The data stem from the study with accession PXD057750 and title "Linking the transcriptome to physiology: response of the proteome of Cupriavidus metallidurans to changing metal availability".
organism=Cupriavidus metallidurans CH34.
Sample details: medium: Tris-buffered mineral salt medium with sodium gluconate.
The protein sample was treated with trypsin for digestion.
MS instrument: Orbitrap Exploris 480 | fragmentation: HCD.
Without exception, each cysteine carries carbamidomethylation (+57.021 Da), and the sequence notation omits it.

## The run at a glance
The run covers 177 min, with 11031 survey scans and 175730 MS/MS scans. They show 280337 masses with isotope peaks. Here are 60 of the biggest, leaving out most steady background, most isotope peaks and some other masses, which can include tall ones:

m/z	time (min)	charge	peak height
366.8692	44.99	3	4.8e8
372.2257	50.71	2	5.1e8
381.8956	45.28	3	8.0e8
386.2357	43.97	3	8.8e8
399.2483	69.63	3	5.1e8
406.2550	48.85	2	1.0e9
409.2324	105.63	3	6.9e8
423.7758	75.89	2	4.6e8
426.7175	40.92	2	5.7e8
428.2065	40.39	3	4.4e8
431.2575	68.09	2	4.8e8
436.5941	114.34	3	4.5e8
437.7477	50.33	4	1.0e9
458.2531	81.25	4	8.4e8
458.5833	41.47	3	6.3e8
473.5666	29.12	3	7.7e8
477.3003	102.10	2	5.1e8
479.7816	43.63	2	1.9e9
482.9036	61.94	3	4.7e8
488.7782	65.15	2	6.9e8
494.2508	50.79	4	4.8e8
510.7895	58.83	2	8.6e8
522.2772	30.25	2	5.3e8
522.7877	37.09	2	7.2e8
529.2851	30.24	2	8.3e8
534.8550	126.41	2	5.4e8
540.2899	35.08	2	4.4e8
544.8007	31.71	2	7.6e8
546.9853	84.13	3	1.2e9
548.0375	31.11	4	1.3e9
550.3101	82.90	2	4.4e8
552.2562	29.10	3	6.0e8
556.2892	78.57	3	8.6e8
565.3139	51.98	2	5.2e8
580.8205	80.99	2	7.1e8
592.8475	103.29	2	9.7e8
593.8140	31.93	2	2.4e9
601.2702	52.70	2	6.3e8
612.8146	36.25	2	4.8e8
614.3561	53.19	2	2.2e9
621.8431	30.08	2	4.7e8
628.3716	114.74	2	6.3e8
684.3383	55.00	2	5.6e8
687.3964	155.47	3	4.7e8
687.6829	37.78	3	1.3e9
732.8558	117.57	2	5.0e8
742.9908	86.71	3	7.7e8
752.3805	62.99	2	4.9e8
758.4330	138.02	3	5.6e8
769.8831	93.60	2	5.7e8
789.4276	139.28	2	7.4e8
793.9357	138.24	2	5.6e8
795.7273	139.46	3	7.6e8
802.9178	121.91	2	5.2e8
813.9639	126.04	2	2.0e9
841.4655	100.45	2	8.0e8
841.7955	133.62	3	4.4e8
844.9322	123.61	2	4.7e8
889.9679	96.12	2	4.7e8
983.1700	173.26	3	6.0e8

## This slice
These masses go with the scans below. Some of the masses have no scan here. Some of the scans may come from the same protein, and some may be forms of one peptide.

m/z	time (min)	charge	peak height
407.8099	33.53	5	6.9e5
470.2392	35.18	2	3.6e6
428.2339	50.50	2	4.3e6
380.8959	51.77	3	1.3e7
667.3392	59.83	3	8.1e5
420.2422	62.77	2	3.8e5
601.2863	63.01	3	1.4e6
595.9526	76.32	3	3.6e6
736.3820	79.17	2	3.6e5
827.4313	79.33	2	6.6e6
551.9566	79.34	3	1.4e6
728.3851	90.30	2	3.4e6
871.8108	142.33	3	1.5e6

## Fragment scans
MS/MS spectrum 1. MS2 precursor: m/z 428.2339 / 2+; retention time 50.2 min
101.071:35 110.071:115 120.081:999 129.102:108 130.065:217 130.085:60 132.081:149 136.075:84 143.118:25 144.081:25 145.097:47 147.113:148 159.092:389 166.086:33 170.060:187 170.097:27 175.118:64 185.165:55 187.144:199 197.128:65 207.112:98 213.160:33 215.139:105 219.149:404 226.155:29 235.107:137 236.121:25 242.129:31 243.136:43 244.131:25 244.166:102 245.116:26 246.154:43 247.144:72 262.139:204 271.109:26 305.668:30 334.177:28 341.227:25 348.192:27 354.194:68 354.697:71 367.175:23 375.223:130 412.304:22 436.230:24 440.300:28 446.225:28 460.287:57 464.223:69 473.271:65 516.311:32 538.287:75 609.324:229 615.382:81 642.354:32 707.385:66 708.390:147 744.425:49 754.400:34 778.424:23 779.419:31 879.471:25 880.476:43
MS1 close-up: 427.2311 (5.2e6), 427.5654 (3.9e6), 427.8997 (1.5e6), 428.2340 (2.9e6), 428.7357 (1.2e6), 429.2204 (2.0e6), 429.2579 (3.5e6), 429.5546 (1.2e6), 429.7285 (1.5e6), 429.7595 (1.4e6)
Annotated peaks: [(120.081, "immonium F"), (129.102, "y1-H2O"), (130.085, "y1-NH3"), (136.075, "immonium Y"), (147.113, "y1"), (207.112, "internal AY-CO"), (219.149, "a2"), (235.107, "internal AY"), (244.131, "y2-H2O"), (245.116, "y2-NH3"), (247.144, "b2"), (262.139, "y2"), (334.177, "internal VAY"), (348.192, "internal AYL"), (354.697, "y6^2"), (375.223, "y3"), (538.287, "y4"), (609.324, "y5"), (708.390, "y6")]
Putative peptide: FVAYLDK
Probability: 99%
Other contenders: none

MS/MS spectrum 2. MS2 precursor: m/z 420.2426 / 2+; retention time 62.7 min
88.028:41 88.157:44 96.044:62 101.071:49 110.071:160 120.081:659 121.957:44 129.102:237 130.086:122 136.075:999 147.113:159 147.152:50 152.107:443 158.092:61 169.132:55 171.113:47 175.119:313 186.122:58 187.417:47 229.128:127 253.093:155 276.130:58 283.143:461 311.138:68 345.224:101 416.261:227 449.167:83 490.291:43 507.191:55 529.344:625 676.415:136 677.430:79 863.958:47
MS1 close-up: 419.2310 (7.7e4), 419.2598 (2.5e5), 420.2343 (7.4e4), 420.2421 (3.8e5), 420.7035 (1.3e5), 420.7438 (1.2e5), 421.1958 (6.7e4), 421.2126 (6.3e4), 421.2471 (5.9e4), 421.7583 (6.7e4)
Annotated peaks: [(120.081, "immonium F"), (136.075, "immonium Y"), (158.092, "y1-NH3"), (171.113, "internal AV"), (175.119, "y1"), (229.128, "y2-NH3"), (283.143, "a2"), (311.138, "b2"), (345.224, "y3"), (416.261, "y4"), (529.344, "y5"), (676.415, "y6")]
Putative peptide: YFLAVAR
Probability: 99%
Other contenders: none

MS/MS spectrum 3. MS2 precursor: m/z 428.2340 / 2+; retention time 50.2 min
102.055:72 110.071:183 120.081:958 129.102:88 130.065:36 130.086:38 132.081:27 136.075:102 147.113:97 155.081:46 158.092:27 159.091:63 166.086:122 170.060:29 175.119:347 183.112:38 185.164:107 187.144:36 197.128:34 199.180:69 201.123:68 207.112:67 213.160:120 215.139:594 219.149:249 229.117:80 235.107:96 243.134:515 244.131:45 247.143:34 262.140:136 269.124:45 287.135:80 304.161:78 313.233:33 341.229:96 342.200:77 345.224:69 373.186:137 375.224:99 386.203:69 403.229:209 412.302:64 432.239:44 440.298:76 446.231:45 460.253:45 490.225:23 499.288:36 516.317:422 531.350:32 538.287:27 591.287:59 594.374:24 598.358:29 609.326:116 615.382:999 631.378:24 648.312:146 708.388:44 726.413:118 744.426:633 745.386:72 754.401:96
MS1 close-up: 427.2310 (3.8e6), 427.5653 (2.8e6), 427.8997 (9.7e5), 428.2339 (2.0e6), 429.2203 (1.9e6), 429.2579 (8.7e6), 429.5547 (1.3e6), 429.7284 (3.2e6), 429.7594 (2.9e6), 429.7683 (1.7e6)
The same precursor as scan 1 and at about the same time. Shared peaks include that scan's b2, y1, y2, y3, y4, y5 and y6.
Annotated peaks: [(120.081, "immonium F"), (129.102, "y1-H2O"), (130.086, "y1-NH3"), (136.075, "immonium Y"), (147.113, "y1"), (219.149, "a2"), (244.131, "y2-H2O"), (247.143, "b2"), (262.140, "y2"), (375.224, "y3"), (538.287, "y4"), (609.326, "y5"), (708.388, "y6")]
Putative peptide: FVAYLDK
Probability: 99%
Other contenders: none

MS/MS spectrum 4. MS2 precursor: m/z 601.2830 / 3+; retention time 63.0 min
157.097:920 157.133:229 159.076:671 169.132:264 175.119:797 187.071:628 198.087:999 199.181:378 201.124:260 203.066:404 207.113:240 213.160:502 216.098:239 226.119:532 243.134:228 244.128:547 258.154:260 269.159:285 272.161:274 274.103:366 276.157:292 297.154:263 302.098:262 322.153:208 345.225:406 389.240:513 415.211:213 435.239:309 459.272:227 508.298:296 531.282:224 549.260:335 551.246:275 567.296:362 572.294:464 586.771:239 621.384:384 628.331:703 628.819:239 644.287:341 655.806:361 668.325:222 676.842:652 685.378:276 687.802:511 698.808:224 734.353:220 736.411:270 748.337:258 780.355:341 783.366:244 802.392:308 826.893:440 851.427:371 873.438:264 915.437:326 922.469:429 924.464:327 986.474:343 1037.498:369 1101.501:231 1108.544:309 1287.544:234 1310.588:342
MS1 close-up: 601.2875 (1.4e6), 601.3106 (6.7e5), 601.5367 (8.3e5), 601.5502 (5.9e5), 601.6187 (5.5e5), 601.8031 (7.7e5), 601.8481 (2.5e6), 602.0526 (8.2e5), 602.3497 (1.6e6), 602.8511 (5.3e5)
Annotated peaks: [(157.097, "b2"), (175.119, "y1"), (198.087, "internal GSA-H2O"), (216.098, "internal GSA"), (226.119, "b3-H2O"), (244.128, "b3"), (258.154, "y2-CH4SO"), (272.161, "internal SAL"), (274.103, "internal SDA"), (297.154, "b4-H2O"), (302.098, "internal DAD"), (322.153, "y2"), (435.239, "y3"), (508.298, "y4-CH4SO"), (551.246, "y9^2"), (572.294, "y4"), (586.771, "y10^2"), (621.384, "y5-CH4SO"), (644.287, "y11^2"), (685.378, "y5"), (687.802, "y12^2"), (736.411, "y6-CH4SO"), (915.437, "y7"), (922.469, "y8-CH4SO"), (986.474, "y8"), (1037.498, "y9-CH4SO"), (1101.501, "y9"), (1108.544, "y10-CH4SO"), (1287.544, "y11"), (1310.588, "y12-CH4SO")]
Putative peptide: VGSALSDADADDLHLM(ox)R
Probability: 99%
Other contenders: none

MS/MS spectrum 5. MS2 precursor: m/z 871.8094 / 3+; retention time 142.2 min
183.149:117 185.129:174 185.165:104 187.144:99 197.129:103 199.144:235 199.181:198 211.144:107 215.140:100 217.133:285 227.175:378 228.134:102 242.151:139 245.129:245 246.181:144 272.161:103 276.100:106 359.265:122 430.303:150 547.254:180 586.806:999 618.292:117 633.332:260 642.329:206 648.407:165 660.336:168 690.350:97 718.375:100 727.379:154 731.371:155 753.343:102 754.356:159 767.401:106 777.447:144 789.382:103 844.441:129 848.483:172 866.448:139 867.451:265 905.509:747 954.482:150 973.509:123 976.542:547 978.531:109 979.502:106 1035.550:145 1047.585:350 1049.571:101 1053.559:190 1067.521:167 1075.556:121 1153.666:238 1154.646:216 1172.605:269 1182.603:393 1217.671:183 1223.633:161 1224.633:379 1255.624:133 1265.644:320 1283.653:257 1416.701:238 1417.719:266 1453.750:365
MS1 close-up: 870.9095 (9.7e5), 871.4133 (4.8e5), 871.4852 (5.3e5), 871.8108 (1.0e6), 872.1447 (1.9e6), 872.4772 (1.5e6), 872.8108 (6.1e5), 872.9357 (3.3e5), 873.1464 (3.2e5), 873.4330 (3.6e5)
Annotated peaks: [(185.129, "internal LA"), (187.144, "internal TI-CO"), (197.129, "internal TI-H2O"), (199.144, "b2"), (215.140, "internal TI"), (242.151, "internal GLA"), (246.181, "y2"), (272.161, "internal TLG"), (359.265, "y3"), (430.303, "y4"), (633.332, "b12-H2O^2"), (642.329, "b12^2"), (648.407, "y6"), (718.375, "b14-H2O^2"), (727.379, "b14^2"), (777.447, "y7"), (848.483, "y8"), (867.451, "b8"), (905.509, "y9"), (954.482, "b9"), (976.542, "y10"), (1035.550, "b10-H2O"), (1047.585, "y11"), (1053.559, "b10"), (1182.603, "b11"), (1217.671, "y13"), (1265.644, "b12-H2O"), (1283.653, "b12"), (1453.750, "b14")]
Putative peptide: VVSTITHESVETLGLAAGAEAFALVK
Probability: 99%
Other contenders: none

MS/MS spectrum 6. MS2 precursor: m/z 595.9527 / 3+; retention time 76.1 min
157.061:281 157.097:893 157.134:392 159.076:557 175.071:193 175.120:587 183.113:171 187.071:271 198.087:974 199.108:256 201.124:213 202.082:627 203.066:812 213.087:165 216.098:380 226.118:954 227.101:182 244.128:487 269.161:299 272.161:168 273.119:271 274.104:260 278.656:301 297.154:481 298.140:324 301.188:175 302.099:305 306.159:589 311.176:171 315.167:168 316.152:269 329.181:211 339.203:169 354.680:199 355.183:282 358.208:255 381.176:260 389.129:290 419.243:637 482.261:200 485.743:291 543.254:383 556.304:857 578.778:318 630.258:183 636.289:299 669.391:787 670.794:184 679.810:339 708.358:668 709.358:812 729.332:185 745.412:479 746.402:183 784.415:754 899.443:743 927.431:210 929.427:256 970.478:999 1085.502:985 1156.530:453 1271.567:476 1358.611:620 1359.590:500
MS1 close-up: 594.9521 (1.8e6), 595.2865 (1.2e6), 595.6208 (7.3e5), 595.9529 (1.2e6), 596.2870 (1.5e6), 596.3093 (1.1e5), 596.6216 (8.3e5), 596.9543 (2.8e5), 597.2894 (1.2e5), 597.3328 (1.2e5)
Compared with scan 4, this peptide measures about 15.99 Da lighter. Recurring here: scan 4's b2, b3 and y1. Shifted by that mass: that scan's y2 to 306.159, y3 to 419.243, y4 to 556.304, y5 to 669.391, y7 to 899.443.
Annotated peaks: [(157.097, "b2"), (159.076, "internal SA"), (175.071, "internal SD-CO"), (175.120, "y1"), (183.113, "internal LS-H2O"), (187.071, "internal DA"), (198.087, "internal GSA-H2O"), (201.124, "internal LS"), (203.066, "internal SD"), (216.098, "internal GSA"), (226.118, "b3-H2O"), (244.128, "b3"), (272.161, "internal SAL"), (274.104, "internal SDA"), (278.656, "y4^2"), (297.154, "b4-H2O"), (298.140, "internal LSD-H2O"), (302.099, "internal DAD"), (306.159, "y2"), (315.167, "b4"), (316.152, "internal LSD"), (329.181, "internal GSAL"), (389.129, "internal SDAD"), (419.243, "y3"), (485.743, "y8^2"), (543.254, "y9^2"), (556.304, "y4"), (578.778, "y10^2"), (636.289, "y11^2"), (669.391, "y5"), (670.794, "y12-H2O^2"), (679.810, "y12^2"), (784.415, "y6"), (899.443, "y7"), (970.478, "y8"), (1085.502, "y9"), (1156.530, "y10"), (1271.567, "y11"), (1358.611, "y12")]
Putative peptide: VGSALSDADADDLHLMR
Probability: 99%
Other contenders: none

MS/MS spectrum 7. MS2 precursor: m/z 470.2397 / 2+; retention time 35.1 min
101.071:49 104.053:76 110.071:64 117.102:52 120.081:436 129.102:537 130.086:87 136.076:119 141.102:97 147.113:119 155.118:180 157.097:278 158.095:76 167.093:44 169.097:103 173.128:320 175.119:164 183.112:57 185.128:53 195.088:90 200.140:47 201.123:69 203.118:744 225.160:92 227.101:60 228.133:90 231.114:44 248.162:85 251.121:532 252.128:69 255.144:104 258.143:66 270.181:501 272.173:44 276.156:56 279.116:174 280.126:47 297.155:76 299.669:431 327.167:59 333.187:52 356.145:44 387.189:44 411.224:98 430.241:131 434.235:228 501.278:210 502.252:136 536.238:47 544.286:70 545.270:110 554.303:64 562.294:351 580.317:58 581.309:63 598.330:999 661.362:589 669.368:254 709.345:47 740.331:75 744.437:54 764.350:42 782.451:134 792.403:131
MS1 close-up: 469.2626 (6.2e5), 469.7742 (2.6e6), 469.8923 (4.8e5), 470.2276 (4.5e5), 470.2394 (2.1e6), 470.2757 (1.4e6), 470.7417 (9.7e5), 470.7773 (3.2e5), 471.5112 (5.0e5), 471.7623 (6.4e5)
Annotated peaks: [(101.071, "immonium Q"), (104.053, "immonium M"), (120.081, "immonium F"), (158.095, "y1-NH3"), (175.119, "y1"), (251.121, "a2"), (279.116, "b2"), (333.187, "y3"), (434.235, "y4"), (544.286, "y5-H2O"), (545.270, "y5-NH3"), (562.294, "y5"), (661.362, "y6"), (792.403, "y7")]
Putative peptide: FMVQTSAR
Probability: 99%
Other contenders: none

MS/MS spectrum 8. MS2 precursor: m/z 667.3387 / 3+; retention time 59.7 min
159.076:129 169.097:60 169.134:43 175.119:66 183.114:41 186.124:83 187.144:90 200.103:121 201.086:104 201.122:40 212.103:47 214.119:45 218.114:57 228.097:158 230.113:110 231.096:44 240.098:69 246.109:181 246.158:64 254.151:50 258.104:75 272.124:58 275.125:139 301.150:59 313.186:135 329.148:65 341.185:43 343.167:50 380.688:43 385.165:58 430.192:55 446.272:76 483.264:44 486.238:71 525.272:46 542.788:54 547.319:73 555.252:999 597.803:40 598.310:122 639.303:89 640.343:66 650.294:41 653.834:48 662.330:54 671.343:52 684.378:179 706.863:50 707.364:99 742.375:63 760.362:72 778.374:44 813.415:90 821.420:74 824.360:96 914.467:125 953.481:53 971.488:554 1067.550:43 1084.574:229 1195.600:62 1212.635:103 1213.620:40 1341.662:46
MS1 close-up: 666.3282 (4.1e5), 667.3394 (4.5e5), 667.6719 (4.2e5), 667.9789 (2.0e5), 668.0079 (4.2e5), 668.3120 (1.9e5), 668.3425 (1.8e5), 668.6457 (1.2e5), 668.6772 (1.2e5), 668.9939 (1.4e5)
Annotated peaks: [(159.076, "internal GT"), (175.119, "y1"), (183.114, "internal LS-H2O"), (201.086, "internal AE"), (201.122, "internal LS"), (212.103, "internal SAA-H2O"), (214.119, "internal AAA"), (218.114, "a3"), (228.097, "b3-H2O"), (230.113, "internal SAA"), (231.096, "internal TE"), (246.109, "b3"), (246.158, "y2"), (272.124, "internal AAE"), (301.150, "internal SAAA"), (329.148, "internal AEQ"), (341.185, "b4-H2O"), (446.272, "y4"), (542.788, "y10^2"), (547.319, "y5"), (598.310, "y11-NH3^2"), (662.330, "y12-H2O^2"), (671.343, "y12^2"), (684.378, "y6"), (706.863, "y13^2"), (742.375, "y14^2"), (813.415, "y7"), (821.420, "y16^2"), (914.467, "y8"), (953.481, "y9-H2O"), (971.488, "y9"), (1067.550, "y10-NH3"), (1084.574, "y10"), (1195.600, "y11-NH3"), (1212.635, "y11"), (1341.662, "y12")]
Putative peptide: SGTLSAAAEQLGTEHTTVAR
Probability: 99%
Other contenders: none

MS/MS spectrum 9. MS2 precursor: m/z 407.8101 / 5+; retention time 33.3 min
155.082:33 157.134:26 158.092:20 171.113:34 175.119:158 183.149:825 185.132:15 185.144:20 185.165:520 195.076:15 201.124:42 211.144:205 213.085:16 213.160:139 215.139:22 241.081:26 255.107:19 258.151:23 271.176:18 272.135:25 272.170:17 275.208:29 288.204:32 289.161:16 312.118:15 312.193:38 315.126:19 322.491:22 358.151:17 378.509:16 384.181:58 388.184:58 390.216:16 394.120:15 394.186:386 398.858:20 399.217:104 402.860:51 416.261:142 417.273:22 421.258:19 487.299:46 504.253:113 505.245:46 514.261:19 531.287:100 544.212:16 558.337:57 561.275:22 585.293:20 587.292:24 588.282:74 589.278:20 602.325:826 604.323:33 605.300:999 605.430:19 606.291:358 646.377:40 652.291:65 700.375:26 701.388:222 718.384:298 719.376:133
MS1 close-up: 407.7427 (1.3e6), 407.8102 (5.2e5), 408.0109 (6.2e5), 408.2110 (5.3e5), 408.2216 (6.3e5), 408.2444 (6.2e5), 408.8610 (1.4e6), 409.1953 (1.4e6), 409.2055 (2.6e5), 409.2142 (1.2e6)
Annotated peaks: -
Putative peptide: unassigned

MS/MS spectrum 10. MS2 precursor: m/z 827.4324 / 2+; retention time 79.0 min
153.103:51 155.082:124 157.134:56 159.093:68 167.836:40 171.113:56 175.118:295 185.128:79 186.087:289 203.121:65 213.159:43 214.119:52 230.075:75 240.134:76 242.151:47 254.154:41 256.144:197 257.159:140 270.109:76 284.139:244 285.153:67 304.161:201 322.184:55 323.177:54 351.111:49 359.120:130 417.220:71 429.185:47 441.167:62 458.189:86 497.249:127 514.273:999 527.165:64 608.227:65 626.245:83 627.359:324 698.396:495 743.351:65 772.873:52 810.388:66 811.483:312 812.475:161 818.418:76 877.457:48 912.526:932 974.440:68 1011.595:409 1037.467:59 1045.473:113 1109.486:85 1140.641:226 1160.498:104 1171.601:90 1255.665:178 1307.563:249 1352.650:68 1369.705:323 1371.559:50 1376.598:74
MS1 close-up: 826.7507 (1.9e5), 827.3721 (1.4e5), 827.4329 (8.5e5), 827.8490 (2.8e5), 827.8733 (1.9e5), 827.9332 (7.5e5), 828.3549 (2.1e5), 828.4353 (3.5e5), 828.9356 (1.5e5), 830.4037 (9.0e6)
Annotated peaks: [(155.082, "internal PG"), (157.134, "internal LA-CO"), (171.113, "internal AV"), (175.118, "y1"), (185.128, "internal LA"), (186.087, "b3"), (214.119, "internal VN"), (230.075, "internal ND"), (257.159, "a4"), (285.153, "b4"), (359.120, "internal NDE"), (417.220, "y4"), (458.189, "internal VNDE"), (497.249, "y5-NH3"), (514.273, "y5"), (626.245, "b7-NH3"), (627.359, "y6"), (698.396, "y7"), (811.483, "y8"), (818.418, "prec-H2O^2"), (912.526, "y9"), (1011.595, "y10"), (1140.641, "y11"), (1255.665, "y12"), (1369.705, "y13")]
Putative peptide: GGAVNDEVTLALPGGQR
Probability: 99%
Other contenders: none

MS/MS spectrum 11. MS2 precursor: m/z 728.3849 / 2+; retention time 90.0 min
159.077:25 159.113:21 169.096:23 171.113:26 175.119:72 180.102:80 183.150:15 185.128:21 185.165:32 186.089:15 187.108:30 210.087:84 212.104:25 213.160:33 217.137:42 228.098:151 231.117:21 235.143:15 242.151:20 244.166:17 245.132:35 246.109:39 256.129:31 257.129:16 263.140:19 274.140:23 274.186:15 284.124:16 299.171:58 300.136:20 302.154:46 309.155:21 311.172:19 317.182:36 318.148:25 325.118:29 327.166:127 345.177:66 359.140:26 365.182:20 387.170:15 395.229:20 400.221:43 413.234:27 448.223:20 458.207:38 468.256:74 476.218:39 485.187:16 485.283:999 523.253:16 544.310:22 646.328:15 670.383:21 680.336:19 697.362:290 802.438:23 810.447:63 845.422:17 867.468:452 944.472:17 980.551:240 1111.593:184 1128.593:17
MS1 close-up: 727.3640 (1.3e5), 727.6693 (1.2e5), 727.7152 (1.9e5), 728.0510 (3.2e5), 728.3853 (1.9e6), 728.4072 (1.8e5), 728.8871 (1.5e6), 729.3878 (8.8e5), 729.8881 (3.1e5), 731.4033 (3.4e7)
Annotated peaks: [(159.077, "b2"), (159.113, "internal SV-CO"), (169.096, "internal SV-H2O"), (171.113, "internal IG"), (175.119, "y1"), (187.108, "internal SV"), (212.104, "internal PN"), (217.137, "internal MI-CO"), (228.098, "b3-H2O"), (231.117, "internal VM"), (245.132, "internal MI"), (246.109, "b3"), (256.129, "internal SSV-H2O"), (274.140, "internal SSV"), (274.186, "y2"), (300.136, "internal SVM-H2O"), (302.154, "internal MIG"), (311.172, "internal PNV"), (317.182, "a4"), (318.148, "internal SVM"), (327.166, "b4-H2O"), (345.177, "b4"), (448.223, "a5"), (458.207, "b5-H2O"), (468.256, "y4-NH3"), (476.218, "b5"), (485.283, "y4"), (523.253, "internal PDPNV"), (646.328, "b7"), (680.336, "y6-NH3"), (697.362, "y6"), (810.447, "y7"), (867.468, "y8"), (980.551, "y9"), (1111.593, "y10")]
Putative peptide: ASSVMIGLPDPNVR
Probability: 99%
Other contenders: none

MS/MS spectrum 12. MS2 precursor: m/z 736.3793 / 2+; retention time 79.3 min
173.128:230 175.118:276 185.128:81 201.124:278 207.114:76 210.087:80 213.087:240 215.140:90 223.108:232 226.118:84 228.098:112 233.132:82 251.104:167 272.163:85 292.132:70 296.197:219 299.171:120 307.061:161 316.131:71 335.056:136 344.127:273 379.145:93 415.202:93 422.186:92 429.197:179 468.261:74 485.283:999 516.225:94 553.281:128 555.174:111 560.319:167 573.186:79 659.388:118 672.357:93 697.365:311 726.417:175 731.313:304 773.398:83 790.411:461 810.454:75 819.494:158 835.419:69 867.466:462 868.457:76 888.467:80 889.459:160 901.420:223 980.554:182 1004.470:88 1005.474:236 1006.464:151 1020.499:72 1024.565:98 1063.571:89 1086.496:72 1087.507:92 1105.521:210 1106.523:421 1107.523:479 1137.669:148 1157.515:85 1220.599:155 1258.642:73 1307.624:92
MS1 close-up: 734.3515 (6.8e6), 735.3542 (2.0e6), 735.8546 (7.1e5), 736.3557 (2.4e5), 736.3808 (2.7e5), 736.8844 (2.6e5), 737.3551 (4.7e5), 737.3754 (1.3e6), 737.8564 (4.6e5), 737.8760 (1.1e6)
Against scan 11, this peptide measures about 15.99 Da heavier. Recurring here: scan 11's y1, y4, y6, y7, y8 and y9.
Annotated peaks: [(175.118, "y1"), (228.098, "b3-H2O"), (468.261, "y4-NH3"), (485.283, "y4"), (697.365, "y6"), (810.454, "y7"), (867.466, "y8"), (980.554, "y9")]
Putative peptide: ASSVM(ox)IGLPDPNVR
Probability: 90%
Other contenders: none

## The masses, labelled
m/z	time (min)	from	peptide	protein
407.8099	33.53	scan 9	unknown	-
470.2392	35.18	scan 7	FMVQTSAR	modE
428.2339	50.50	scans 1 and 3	FVAYLDK	modE
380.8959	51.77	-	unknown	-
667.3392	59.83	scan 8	SGTLSAAAEQLGTEHTTVAR	Transcriptional regulatory protein, LysR family (Q1LMY8)
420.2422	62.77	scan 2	YFLAVAR	Transcriptional regulatory protein, LysR family (Q1LMY8)
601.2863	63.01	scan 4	VGSALSDADADDLHLM(ox)R	modE
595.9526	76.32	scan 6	VGSALSDADADDLHLMR	modE
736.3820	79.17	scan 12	ASSVM(ox)IGLPDPNVR	modE
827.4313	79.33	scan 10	GGAVNDEVTLALPGGQR	modE
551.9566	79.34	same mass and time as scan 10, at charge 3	GGAVNDEVTLALPGGQR	modE
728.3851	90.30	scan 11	ASSVMIGLPDPNVR	modE
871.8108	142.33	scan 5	VVSTITHESVETLGLAAGAEAFALVK	modE

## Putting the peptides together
- Scans 1, 3, 4, 5, 6, 7, 10, 11 and 12: 6 peptides of DNA-binding transcriptional dual regulator (modE, Q1LQX3). These scans cover residues 100-123, 125-132 and 144-200 of its 268 residues.
- Scans 2 and 8: 2 peptides of Transcriptional regulatory protein, LysR family (Rmet_1605, Q1LMY8). These scans cover residues 16-42 of its 305 residues.